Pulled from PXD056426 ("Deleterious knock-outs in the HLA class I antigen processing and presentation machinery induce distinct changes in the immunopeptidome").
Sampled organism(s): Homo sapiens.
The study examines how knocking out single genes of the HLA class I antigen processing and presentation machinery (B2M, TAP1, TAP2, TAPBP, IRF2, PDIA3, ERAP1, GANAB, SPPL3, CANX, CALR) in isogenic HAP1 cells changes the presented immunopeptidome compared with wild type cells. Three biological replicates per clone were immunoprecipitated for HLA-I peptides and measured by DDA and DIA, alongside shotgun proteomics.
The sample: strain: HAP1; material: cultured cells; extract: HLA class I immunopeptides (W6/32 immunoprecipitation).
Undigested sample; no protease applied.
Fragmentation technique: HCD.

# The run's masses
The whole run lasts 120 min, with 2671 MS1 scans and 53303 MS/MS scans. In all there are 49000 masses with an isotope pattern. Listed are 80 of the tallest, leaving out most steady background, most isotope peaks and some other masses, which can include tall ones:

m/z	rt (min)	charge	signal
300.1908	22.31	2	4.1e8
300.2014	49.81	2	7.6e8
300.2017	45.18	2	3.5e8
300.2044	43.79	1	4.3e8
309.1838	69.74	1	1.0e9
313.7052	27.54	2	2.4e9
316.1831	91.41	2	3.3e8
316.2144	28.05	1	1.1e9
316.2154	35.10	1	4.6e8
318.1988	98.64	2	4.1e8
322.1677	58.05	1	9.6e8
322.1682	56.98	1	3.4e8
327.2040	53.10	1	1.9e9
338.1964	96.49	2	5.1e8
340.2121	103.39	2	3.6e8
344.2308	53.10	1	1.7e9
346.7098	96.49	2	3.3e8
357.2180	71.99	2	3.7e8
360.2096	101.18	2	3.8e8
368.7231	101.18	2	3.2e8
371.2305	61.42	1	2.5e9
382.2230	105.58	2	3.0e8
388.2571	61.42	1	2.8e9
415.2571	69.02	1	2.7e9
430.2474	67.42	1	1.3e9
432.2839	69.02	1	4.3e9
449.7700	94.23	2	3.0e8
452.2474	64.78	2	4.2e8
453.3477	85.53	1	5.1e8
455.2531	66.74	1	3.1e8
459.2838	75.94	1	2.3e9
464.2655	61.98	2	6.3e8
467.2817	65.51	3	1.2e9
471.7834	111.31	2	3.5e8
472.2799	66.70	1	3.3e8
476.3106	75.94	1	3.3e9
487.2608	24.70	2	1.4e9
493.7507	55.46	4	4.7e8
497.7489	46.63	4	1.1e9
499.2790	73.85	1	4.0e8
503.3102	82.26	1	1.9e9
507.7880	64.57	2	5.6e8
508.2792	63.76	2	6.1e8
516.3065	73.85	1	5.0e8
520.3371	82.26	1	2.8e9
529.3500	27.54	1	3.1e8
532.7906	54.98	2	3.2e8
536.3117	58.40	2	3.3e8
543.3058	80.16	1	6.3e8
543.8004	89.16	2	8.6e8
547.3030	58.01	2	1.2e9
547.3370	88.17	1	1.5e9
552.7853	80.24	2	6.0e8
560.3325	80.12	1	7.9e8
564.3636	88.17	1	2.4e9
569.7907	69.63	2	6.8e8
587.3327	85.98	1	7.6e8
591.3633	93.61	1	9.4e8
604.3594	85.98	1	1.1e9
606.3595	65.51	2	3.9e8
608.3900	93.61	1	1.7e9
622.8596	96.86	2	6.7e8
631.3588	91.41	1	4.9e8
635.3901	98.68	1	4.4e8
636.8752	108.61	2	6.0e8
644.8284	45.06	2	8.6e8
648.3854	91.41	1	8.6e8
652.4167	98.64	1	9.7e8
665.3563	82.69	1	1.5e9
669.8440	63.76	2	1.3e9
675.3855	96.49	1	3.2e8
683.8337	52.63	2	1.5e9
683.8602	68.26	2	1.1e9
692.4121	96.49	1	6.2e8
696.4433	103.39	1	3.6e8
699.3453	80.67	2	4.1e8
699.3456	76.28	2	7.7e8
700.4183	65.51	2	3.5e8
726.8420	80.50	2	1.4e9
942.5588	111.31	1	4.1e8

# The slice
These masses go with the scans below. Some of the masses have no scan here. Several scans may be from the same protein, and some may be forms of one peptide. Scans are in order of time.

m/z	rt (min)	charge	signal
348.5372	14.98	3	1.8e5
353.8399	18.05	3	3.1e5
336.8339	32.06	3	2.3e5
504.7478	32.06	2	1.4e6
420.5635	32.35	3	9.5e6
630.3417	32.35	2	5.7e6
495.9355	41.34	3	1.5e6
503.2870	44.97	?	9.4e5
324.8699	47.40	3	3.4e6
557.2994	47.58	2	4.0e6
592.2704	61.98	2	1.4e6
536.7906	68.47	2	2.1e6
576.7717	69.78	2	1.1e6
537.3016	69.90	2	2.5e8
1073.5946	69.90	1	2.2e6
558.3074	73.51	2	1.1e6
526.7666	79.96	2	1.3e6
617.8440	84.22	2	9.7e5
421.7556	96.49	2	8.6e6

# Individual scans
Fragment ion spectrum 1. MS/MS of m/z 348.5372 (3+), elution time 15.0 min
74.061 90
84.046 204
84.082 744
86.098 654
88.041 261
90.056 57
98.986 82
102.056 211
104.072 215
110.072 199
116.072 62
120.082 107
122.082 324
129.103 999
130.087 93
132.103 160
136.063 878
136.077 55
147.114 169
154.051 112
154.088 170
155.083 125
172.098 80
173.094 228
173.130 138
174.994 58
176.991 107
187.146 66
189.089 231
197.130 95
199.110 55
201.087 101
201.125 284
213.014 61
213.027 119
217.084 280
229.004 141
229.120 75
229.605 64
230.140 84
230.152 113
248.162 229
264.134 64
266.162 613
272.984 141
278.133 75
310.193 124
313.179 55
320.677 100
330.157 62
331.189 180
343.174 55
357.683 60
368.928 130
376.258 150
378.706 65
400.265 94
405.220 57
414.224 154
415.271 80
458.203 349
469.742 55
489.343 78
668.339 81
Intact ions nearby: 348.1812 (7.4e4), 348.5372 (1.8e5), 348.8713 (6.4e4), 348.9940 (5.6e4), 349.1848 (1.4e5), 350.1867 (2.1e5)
Peptide matches:
1. DERGPIKTK 0.99
Peaks accounted for: 74.061 -> y(1) 2+, 84.046 -> imm(E-H2O), 84.082 -> imm(K-NH3), 86.098 -> imm(L/I), 88.041 -> a(1), 102.056 -> imm(E), 116.072 -> y(2)-NH3 2+, 129.103 -> y(1)-H2O, 130.087 -> y(1)-NH3, 147.114 -> y(1), 217.084 -> a(2), 229.605 -> b(4) 2+, 230.152 -> y(2)-H2O, 248.162 -> y(2), 278.133 -> b(5) 2+, 310.193 -> y(8) 3+, 343.174 -> internal ERG, 376.258 -> y(3), 400.265 -> y(7) 2+, 458.203 -> b(4), 489.343 -> y(4), 668.339 -> b(6)

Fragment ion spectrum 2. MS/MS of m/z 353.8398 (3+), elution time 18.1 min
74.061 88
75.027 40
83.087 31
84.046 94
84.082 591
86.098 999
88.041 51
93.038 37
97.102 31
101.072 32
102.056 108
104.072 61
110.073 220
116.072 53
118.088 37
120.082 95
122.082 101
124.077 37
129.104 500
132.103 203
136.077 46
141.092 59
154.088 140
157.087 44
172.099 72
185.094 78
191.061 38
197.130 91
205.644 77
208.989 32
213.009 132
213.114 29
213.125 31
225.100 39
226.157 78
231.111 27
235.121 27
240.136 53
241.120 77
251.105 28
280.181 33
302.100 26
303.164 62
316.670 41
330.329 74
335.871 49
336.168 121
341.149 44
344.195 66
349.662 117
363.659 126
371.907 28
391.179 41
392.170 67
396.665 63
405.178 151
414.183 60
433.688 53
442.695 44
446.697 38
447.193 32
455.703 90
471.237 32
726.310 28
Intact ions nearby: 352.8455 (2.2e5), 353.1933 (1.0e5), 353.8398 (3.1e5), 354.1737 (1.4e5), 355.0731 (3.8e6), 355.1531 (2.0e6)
Peptide matches:
1. KEM[+15.9949]PSHCLV 0.50
Peaks accounted for: 84.046 -> imm(E-H2O), 84.082 -> imm(K-NH3), 86.098 -> imm(L/I), 102.056 -> imm(E), 110.073 -> imm(H), 118.088 -> y(1), 240.136 -> b(2)-H2O, 241.120 -> b(2)-NH3, 363.659 -> b(6) 2+, 405.178 -> b(3), 471.237 -> y(4), 726.310 -> b(6)

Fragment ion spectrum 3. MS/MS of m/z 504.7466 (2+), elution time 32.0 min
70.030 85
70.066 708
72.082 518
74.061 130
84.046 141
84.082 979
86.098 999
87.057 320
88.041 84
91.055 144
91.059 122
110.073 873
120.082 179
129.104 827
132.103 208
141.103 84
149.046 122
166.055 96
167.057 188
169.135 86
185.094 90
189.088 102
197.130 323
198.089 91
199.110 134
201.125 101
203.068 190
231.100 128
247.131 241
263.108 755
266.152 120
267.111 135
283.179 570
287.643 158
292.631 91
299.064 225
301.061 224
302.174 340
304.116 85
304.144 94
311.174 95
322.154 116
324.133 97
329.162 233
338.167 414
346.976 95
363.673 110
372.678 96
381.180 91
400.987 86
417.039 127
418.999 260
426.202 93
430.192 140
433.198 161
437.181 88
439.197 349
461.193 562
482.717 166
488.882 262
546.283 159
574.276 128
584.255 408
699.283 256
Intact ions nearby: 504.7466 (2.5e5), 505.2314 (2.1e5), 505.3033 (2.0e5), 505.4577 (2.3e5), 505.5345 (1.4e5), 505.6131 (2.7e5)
Peptide matches:
1. HEGHITSDL 0.99
Peaks accounted for: 74.061 -> imm(T), 84.046 -> imm(E-H2O), 86.098 -> imm(L/I), 88.041 -> imm(D), 110.073 -> imm(H), 132.103 -> y(1), 231.100 -> b(4) 2+, 247.131 -> y(2), 267.111 -> b(2), 287.643 -> b(5) 2+, 302.174 -> internal ITS, 304.116 -> internal TSD, 324.133 -> b(3), 329.162 -> b(6)-H2O 2+, 338.167 -> b(6) 2+, 372.678 -> b(7)-H2O 2+, 430.192 -> b(8)-H2O 2+, 433.198 -> a(4), 439.197 -> b(8) 2+, 461.193 -> b(4), 546.283 -> a(5), 574.276 -> b(5)

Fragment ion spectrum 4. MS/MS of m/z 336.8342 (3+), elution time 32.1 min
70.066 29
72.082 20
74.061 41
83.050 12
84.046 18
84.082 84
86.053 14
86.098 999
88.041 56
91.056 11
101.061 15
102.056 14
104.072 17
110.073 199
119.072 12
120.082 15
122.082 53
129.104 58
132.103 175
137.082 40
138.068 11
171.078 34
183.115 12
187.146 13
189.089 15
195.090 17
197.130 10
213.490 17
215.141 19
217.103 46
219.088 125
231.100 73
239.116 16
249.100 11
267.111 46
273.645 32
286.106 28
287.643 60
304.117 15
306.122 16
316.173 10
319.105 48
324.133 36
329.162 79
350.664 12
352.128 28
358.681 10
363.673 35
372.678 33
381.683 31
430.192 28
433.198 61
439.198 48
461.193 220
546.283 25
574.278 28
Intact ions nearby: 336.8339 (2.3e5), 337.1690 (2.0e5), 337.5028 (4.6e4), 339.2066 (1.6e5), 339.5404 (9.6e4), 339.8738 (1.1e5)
Same neutral mass as scan 3, at another charge and at about the same time. Shared peaks include that scan's b(2), b(3), b(4), b(4) 2+, b(5), b(5) 2+, b(8) 2+ and y(1).
Peptide matches:
1. HEGHITSDL 0.99
Peaks accounted for: 74.061 -> imm(T), 84.046 -> imm(E-H2O), 86.098 -> imm(L/I), 88.041 -> imm(D), 102.056 -> imm(E), 110.073 -> imm(H), 132.103 -> y(1), 171.078 -> internal TS-H2O, 187.146 -> internal IT-CO, 189.089 -> internal TS, 195.090 -> internal GH, 197.130 -> internal IT-H2O, 215.141 -> internal IT, 231.100 -> b(4) 2+, 239.116 -> a(2), 249.100 -> b(2)-H2O, 267.111 -> b(2), 286.106 -> internal TSD-H2O, 287.643 -> b(5) 2+, 304.117 -> internal TSD, 306.122 -> b(3)-H2O, 324.133 -> b(3), 329.162 -> b(6)-H2O 2+, 372.678 -> b(7)-H2O 2+, 381.683 -> b(7) 2+, 430.192 -> b(8)-H2O 2+, 433.198 -> a(4), 439.198 -> b(8) 2+, 461.193 -> b(4), 546.283 -> a(5), 574.278 -> b(5)

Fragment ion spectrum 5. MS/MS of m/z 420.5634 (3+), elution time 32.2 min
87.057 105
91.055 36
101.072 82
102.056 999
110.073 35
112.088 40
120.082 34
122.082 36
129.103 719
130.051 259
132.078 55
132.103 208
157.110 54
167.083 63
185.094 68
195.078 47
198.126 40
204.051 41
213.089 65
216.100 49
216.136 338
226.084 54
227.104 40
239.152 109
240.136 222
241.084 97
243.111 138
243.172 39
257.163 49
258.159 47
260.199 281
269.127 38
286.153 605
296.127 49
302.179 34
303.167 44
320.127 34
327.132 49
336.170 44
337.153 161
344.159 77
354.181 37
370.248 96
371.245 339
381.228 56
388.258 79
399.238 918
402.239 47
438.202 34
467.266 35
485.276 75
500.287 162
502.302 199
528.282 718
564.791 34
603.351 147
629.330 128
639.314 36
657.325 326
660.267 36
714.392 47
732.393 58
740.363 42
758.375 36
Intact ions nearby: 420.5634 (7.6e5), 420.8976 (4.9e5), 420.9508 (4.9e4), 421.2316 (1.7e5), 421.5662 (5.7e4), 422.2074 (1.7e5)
Peptide matches:
1. RELEETNQKL 0.99
Peaks accounted for: 87.057 -> imm(N), 101.072 -> imm(Q), 102.056 -> imm(E), 112.088 -> imm(R-NH3), 132.103 -> y(1), 216.100 -> internal TN, 243.111 -> internal NQ, 243.172 -> y(2)-NH3, 257.163 -> internal QK, 258.159 -> a(2), 260.199 -> y(2), 269.127 -> b(2)-NH3, 286.153 -> b(2), 302.179 -> y(5) 2+, 344.159 -> internal TNQ, 370.248 -> y(3)-H2O, 371.245 -> a(3), 381.228 -> b(3)-H2O, 388.258 -> y(3), 399.238 -> b(3), 485.276 -> y(4)-NH3, 500.287 -> a(4), 502.302 -> y(4), 528.282 -> b(4), 564.791 -> b(9) 2+, 603.351 -> y(5), 629.330 -> a(5), 639.314 -> b(5)-H2O, 657.325 -> b(5), 732.393 -> y(6), 740.363 -> b(6)-H2O, 758.375 -> b(6)

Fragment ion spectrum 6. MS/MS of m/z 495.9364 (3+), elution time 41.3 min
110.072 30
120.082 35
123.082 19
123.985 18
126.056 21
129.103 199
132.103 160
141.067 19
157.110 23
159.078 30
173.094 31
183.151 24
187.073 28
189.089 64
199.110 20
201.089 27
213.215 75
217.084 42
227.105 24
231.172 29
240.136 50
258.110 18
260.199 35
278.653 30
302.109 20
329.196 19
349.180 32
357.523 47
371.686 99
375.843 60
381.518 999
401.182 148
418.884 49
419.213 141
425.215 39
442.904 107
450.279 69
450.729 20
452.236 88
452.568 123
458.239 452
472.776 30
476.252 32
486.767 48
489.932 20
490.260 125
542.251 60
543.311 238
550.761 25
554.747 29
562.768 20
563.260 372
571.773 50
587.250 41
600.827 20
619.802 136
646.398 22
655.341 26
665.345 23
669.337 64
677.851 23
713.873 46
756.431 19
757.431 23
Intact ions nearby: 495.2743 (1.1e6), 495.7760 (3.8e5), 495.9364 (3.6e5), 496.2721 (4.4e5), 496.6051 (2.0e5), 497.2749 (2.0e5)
Peptide matches:
1. REDGERRQDIVL 0.99
Peaks accounted for: 132.103 -> y(1), 231.172 -> y(2), 401.182 -> b(3), 450.279 -> y(7) 2+, 489.932 -> precursor-H2O 3+, 490.260 -> precursor-NH3 3+, 543.311 -> y(9) 2+, 562.768 -> b(9)-H2O 2+, 563.260 -> b(9)-NH3 2+, 571.773 -> b(9) 2+, 587.250 -> b(5), 600.827 -> y(10) 2+, 619.802 -> b(10)-NH3 2+, 665.345 -> y(11) 2+, 669.337 -> b(11)-NH3 2+, 677.851 -> b(11) 2+

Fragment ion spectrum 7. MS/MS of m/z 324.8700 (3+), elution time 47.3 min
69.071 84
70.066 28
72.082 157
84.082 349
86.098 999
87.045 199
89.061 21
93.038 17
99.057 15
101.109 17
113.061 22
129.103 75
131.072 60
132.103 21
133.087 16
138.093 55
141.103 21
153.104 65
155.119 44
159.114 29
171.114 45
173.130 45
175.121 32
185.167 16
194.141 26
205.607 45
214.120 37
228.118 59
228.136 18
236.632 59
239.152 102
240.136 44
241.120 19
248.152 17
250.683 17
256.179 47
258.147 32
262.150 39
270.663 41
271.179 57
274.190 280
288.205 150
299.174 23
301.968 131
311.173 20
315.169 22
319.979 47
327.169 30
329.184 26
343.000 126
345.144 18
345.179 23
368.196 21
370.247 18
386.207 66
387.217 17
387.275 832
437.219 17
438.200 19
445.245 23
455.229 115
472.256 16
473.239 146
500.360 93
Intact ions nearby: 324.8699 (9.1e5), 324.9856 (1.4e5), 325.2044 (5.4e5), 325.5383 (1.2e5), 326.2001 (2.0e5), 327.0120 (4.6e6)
Peptide matches:
1. KEAGSIVRL 0.99
Peaks accounted for: 72.082 -> imm(V), 84.082 -> imm(K-NH3), 86.098 -> imm(L/I), 101.109 -> a(1), 132.103 -> y(1), 194.141 -> y(3) 2+, 228.118 -> b(5)-H2O 2+, 239.152 -> y(7) 3+, 240.136 -> b(2)-H2O, 241.120 -> b(2)-NH3, 250.683 -> y(4) 2+, 256.179 -> internal VR, 258.147 -> b(2), 271.179 -> y(2)-NH3, 288.205 -> y(2), 311.173 -> b(3)-H2O, 329.184 -> b(3), 345.144 -> internal EAGS, 368.196 -> b(4)-H2O, 370.247 -> y(3)-NH3, 386.207 -> b(4), 387.217 -> b(4) isotope, 387.275 -> y(3), 445.245 -> a(5), 455.229 -> b(5)-H2O, 473.239 -> b(5), 500.360 -> y(4)

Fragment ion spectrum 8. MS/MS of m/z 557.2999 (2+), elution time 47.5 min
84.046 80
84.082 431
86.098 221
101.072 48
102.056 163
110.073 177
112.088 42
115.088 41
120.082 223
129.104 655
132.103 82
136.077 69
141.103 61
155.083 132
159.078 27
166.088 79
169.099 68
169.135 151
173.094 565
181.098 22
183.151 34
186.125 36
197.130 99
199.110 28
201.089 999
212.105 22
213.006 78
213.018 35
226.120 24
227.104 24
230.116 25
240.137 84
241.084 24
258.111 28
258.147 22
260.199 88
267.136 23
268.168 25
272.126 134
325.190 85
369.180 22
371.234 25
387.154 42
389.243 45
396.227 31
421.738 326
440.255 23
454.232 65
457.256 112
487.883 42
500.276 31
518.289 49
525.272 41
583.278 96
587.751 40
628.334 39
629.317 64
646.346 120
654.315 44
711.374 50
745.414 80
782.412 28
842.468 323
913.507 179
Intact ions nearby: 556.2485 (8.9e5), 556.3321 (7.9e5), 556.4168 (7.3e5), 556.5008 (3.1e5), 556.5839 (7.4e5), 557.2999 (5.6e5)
Peptide matches:
1. AEAPVQEEKL 0.99
Peaks accounted for: 84.046 -> imm(E-H2O), 84.082 -> imm(K-NH3), 86.098 -> imm(L/I), 101.072 -> imm(Q), 102.056 -> imm(E), 132.103 -> y(1), 141.103 -> internal AP-CO, 169.099 -> internal AP, 169.135 -> internal PV-CO, 173.094 -> a(2), 197.130 -> internal PV, 201.089 -> b(2), 230.116 -> internal QE-CO, 240.137 -> internal EK-H2O, 258.111 -> internal QE, 258.147 -> internal EK, 260.199 -> y(2), 268.168 -> internal APV, 272.126 -> b(3), 325.190 -> internal PVQ, 369.180 -> b(4), 371.234 -> y(3)-H2O, 387.154 -> internal QEE, 389.243 -> y(3), 396.227 -> internal APVQ, 421.738 -> y(7) 2+, 454.232 -> internal PVQE, 457.256 -> y(8) 2+, 500.276 -> y(4)-H2O, 518.289 -> y(4), 583.278 -> internal PVQEE, 628.334 -> y(5)-H2O, 629.317 -> y(5)-NH3, 646.346 -> y(5), 711.374 -> internal PVQEEK, 745.414 -> y(6), 842.468 -> y(7), 913.507 -> y(8)

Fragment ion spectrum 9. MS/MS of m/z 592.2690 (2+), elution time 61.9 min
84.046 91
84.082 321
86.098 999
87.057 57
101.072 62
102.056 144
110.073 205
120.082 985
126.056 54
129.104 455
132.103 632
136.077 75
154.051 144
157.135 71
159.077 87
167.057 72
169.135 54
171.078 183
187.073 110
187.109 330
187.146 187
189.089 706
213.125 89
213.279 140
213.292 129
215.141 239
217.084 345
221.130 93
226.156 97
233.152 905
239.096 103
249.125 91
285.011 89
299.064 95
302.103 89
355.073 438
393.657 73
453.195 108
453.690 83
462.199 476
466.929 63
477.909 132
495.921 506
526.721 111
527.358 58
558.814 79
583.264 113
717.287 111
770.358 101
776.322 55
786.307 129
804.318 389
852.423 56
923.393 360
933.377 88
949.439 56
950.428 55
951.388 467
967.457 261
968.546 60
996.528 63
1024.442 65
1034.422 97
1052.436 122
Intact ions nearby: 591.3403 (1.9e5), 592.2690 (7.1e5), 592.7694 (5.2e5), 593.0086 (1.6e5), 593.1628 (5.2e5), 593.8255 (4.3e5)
Peptide matches:
1. SEDDRNSFTL 0.99
Peaks accounted for: 84.046 -> imm(E-H2O), 86.098 -> imm(L/I), 87.057 -> imm(N), 102.056 -> imm(E), 120.082 -> imm(F), 132.103 -> y(1), 189.089 -> a(2), 215.141 -> y(2)-H2O, 217.084 -> b(2), 221.130 -> internal FT-CO, 233.152 -> y(2), 249.125 -> internal FT, 393.657 -> b(7)-H2O 2+, 526.721 -> b(9) 2+, 583.264 -> precursor-H2O 2+, 717.287 -> b(6), 776.322 -> a(7), 786.307 -> b(7)-H2O, 804.318 -> b(7), 852.423 -> y(7), 923.393 -> a(8), 933.377 -> b(8)-H2O, 949.439 -> y(8)-H2O, 950.428 -> y(8)-NH3, 951.388 -> b(8), 967.457 -> y(8), 1024.442 -> a(9), 1034.422 -> b(9)-H2O, 1052.436 -> b(9)

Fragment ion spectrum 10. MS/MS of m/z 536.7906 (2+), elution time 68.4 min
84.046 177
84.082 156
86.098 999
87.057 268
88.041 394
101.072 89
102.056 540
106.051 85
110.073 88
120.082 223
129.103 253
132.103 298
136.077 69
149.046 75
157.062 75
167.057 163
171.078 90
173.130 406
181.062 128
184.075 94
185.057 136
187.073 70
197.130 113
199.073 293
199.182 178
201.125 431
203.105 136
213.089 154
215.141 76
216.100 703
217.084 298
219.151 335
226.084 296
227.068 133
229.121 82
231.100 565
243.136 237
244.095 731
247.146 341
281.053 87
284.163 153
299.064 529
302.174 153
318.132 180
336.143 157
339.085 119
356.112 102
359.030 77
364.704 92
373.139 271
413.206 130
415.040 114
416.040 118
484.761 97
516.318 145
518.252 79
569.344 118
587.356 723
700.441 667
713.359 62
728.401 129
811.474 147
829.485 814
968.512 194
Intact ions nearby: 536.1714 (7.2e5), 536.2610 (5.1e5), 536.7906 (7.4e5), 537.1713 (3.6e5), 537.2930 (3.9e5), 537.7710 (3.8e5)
Peptide matches:
1. NEEIARVEL 0.99
Peaks accounted for: 84.046 -> imm(E-H2O), 86.098 -> imm(L/I), 87.057 -> a(1), 102.056 -> imm(E), 132.103 -> y(1), 201.125 -> internal VE-CO, 216.100 -> a(2), 226.084 -> b(2)-H2O, 227.068 -> b(2)-NH3, 229.121 -> internal VE, 243.136 -> y(2)-H2O, 244.095 -> b(2), 356.112 -> b(3)-NH3, 373.139 -> b(3), 516.318 -> y(4), 569.344 -> y(5)-H2O, 587.356 -> y(5), 700.441 -> y(6), 713.359 -> b(6), 811.474 -> y(7)-H2O, 829.485 -> y(7)

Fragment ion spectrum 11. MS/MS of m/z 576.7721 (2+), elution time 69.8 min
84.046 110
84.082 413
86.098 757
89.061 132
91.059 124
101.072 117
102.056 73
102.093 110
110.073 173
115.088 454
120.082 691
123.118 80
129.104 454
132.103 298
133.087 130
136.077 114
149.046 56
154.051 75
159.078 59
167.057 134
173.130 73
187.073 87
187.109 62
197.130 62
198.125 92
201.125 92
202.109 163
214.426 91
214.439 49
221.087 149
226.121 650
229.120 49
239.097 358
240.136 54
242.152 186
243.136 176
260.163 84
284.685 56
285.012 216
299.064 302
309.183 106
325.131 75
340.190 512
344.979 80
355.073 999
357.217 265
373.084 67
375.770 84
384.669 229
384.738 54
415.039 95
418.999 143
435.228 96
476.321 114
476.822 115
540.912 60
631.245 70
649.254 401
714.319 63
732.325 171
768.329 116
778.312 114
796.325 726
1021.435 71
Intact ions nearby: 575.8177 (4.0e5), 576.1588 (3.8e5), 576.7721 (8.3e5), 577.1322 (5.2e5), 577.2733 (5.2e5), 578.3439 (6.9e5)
Peptide matches:
1. KEEM(ox)DFPQL 0.99
Peaks accounted for: 84.046 -> imm(E-H2O), 84.082 -> imm(K-NH3), 86.098 -> imm(L/I), 101.072 -> imm(Q), 102.056 -> imm(E), 120.082 -> imm(F), 132.103 -> y(1), 240.136 -> b(2)-H2O, 242.152 -> y(2)-H2O, 243.136 -> y(2)-NH3, 260.163 -> y(2), 325.131 -> b(5) 2+, 340.190 -> y(3)-NH3, 357.217 -> y(3), 631.245 -> b(5)-H2O, 649.254 -> b(5), 732.325 -> b(6)-CH4SO, 768.329 -> a(6), 778.312 -> b(6)-H2O, 796.325 -> b(6), 1021.435 -> b(8)

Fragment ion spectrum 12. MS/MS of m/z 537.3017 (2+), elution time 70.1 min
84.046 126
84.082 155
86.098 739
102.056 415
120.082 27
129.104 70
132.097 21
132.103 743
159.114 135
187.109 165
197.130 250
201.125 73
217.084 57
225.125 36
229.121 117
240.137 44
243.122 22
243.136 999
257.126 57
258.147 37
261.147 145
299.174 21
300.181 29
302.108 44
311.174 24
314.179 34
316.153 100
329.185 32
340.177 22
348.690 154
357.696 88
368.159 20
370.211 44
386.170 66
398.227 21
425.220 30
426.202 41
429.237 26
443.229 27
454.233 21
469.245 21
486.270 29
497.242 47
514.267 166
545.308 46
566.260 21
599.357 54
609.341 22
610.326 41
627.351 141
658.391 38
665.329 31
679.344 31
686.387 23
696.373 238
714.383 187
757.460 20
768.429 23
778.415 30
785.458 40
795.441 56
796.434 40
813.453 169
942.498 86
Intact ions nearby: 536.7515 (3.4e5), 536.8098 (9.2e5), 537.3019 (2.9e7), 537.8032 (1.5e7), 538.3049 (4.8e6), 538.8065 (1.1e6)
Peptide matches:
1. KEANAISVEL 0.99
Peaks accounted for: 84.046 -> imm(E-H2O), 84.082 -> imm(K-NH3), 86.098 -> imm(L/I), 102.056 -> imm(E), 132.103 -> y(1), 159.114 -> internal SV-CO, 187.109 -> internal SV, 201.125 -> internal IS, 229.121 -> internal VE, 240.137 -> b(2)-H2O, 243.136 -> y(2)-H2O, 257.126 -> internal ANA, 258.147 -> b(2), 261.147 -> y(2), 299.174 -> internal NAI, 311.174 -> b(3)-H2O, 314.179 -> b(6) 2+, 316.153 -> internal SVE, 329.185 -> b(3), 348.690 -> b(7)-H2O 2+, 357.696 -> b(7) 2+, 370.211 -> internal ANAI, 386.170 -> internal EANA, 398.227 -> b(8)-H2O 2+, 425.220 -> b(4)-H2O, 426.202 -> b(4)-NH3, 429.237 -> y(4)-H2O, 443.229 -> b(4), 486.270 -> a(5), 497.242 -> b(5)-NH3, 514.267 -> b(5), 599.357 -> a(6), 609.341 -> b(6)-H2O, 610.326 -> b(6)-NH3, 627.351 -> b(6), 686.387 -> a(7), 696.373 -> b(7)-H2O, 714.383 -> b(7), 785.458 -> a(8), 795.441 -> b(8)-H2O, 796.434 -> b(8)-NH3, 813.453 -> b(8), 942.498 -> b(9)

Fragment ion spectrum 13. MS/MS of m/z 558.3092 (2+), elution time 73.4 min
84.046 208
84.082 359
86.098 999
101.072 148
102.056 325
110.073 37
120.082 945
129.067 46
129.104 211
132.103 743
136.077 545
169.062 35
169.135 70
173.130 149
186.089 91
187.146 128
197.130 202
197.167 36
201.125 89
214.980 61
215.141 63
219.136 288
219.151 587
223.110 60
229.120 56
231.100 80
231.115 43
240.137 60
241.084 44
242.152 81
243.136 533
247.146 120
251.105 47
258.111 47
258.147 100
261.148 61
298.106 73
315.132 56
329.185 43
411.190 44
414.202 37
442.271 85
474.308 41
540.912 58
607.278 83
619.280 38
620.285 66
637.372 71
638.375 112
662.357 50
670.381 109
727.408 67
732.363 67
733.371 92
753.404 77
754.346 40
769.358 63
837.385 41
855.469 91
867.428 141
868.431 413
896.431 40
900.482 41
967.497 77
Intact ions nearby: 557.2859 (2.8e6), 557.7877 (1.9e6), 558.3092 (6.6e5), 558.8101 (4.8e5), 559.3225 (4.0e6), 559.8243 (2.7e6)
Peptide matches:
1. KEAIDLGQEL 0.99
Peaks accounted for: 84.046 -> imm(E-H2O), 84.082 -> imm(K-NH3), 86.098 -> imm(L/I), 101.072 -> imm(Q), 102.056 -> imm(E), 132.103 -> y(1), 240.137 -> b(2)-H2O, 243.136 -> y(2)-H2O, 258.147 -> b(2), 261.148 -> y(2), 315.132 -> internal GQE, 329.185 -> b(3), 414.202 -> internal DLGQ, 442.271 -> b(4), 670.381 -> b(6), 727.408 -> b(7), 855.469 -> b(8)

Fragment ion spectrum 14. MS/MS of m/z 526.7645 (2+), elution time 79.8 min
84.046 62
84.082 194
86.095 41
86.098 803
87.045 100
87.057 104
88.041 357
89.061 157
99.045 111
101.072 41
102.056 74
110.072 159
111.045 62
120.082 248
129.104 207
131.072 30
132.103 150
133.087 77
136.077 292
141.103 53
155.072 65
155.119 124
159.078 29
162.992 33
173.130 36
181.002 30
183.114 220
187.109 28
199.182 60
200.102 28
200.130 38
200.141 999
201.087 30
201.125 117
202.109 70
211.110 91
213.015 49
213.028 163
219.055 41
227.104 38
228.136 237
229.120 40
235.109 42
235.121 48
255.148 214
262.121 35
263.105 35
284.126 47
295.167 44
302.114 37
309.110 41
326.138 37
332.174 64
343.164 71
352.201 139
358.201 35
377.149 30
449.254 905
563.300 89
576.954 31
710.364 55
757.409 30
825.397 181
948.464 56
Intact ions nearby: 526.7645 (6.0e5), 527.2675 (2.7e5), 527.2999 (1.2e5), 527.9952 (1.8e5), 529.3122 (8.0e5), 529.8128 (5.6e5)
Peptide matches:
1. NLDFNPPHV 0.90
Peaks accounted for: 86.098 -> imm(L/I), 87.057 -> a(1), 88.041 -> imm(D), 110.072 -> imm(H), 120.082 -> imm(F), 200.141 -> a(2), 201.125 -> internal LD-CO, 211.110 -> b(2)-NH3, 228.136 -> b(2), 229.120 -> internal LD, 235.109 -> internal DF-CO, 235.121 -> internal PH, 255.148 -> y(2), 262.121 -> internal FN, 263.105 -> internal DF, 326.138 -> b(3)-NH3, 332.174 -> internal PPH, 343.164 -> b(3), 352.201 -> y(3), 377.149 -> internal DFN, 449.254 -> y(4), 563.300 -> y(5), 710.364 -> y(6), 825.397 -> y(7)

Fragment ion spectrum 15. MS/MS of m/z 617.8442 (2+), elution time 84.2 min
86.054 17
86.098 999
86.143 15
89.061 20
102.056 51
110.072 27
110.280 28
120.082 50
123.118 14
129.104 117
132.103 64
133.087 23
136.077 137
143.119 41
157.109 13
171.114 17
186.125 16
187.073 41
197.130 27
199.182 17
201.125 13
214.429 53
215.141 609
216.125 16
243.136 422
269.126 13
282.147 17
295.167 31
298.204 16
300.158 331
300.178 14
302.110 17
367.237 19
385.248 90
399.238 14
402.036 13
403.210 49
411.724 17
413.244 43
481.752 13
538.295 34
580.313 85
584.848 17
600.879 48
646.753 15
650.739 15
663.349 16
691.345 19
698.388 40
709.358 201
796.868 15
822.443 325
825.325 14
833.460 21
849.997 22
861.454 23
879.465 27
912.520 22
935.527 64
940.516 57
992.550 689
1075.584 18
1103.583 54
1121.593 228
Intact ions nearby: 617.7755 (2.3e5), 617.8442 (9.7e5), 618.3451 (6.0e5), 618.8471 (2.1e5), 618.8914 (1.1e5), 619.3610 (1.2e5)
Peptide matches:
1. IEGLIEREYL 0.99
Peaks accounted for: 86.098 -> imm(L/I), 102.056 -> imm(E), 132.103 -> y(1), 136.077 -> imm(Y), 143.119 -> internal GL-CO, 171.114 -> internal GL, 187.073 -> internal EG, 215.141 -> a(2), 243.136 -> b(2), 282.147 -> b(3)-H2O, 295.167 -> y(2), 300.158 -> b(3), 385.248 -> a(4), 399.238 -> internal IER, 403.210 -> y(6)-NH3 2+, 411.724 -> y(6) 2+, 413.244 -> b(4), 580.313 -> y(4), 691.345 -> y(5)-H2O, 709.358 -> y(5), 822.443 -> y(6), 912.520 -> a(8), 935.527 -> y(7), 940.516 -> b(8), 992.550 -> y(8), 1075.584 -> a(9), 1103.583 -> b(9), 1121.593 -> y(9)

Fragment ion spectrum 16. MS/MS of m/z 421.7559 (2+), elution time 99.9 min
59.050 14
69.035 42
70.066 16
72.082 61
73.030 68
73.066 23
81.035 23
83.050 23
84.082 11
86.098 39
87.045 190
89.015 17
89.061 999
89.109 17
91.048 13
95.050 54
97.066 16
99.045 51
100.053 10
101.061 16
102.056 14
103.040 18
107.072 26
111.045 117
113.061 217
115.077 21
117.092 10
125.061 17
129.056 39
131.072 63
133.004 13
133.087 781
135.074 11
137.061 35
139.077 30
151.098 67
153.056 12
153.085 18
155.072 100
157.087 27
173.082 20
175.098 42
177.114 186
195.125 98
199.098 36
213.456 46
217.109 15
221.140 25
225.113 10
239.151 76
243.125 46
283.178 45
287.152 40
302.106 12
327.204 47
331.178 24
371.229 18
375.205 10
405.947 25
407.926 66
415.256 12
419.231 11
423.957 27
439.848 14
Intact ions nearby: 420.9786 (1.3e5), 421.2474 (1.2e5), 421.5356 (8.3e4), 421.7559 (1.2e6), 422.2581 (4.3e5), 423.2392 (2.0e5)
Peptide matches: no peptide assigned

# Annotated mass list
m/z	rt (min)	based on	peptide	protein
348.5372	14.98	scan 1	DERGPIKTK	ATP5F1B
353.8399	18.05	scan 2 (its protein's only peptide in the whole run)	KEM[+15.9949]PSHCLV (uncertain)	PPOX, if the peptide is right (rests on one peptide)
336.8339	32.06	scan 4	HEGHITSDL	ATP6AP1
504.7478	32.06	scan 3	HEGHITSDL	ATP6AP1
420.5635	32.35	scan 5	RELEETNQKL	CDR2
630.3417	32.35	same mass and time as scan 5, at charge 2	RELEETNQKL	CDR2
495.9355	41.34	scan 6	REDGERRQDIVL	KIF1A
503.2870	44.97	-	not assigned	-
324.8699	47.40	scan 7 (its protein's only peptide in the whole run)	KEAGSIVRL	DLG2 (or a close relative) (rests on one peptide)
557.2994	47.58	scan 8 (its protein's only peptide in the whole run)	AEAPVQEEKL	JTB (rests on one peptide)
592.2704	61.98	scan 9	SEDDRNSFTL	HSPA4
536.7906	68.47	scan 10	NEEIARVEL	NDC80
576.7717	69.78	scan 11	KEEM(ox)DFPQL	EIF3D
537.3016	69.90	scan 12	KEANAISVEL	KIF1A (or a close relative)
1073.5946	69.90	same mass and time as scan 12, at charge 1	KEANAISVEL	KIF1A (or a close relative)
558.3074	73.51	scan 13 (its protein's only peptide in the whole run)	KEAIDLGQEL	CCDC18 (rests on one peptide)
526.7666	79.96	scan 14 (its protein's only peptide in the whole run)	NLDFNPPHV	AK4 (rests on one peptide)
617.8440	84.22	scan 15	IEGLIEREYL	CUL3
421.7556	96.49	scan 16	not assigned	-

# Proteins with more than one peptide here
- Scans 6 and 12: 2 peptides of Kinesin-like protein KIF1A (KIF1A, Q12756). These scans cover residues 520-531 and 734-743 of its 1690 residues. 1 of the peptides could also come from a close relative.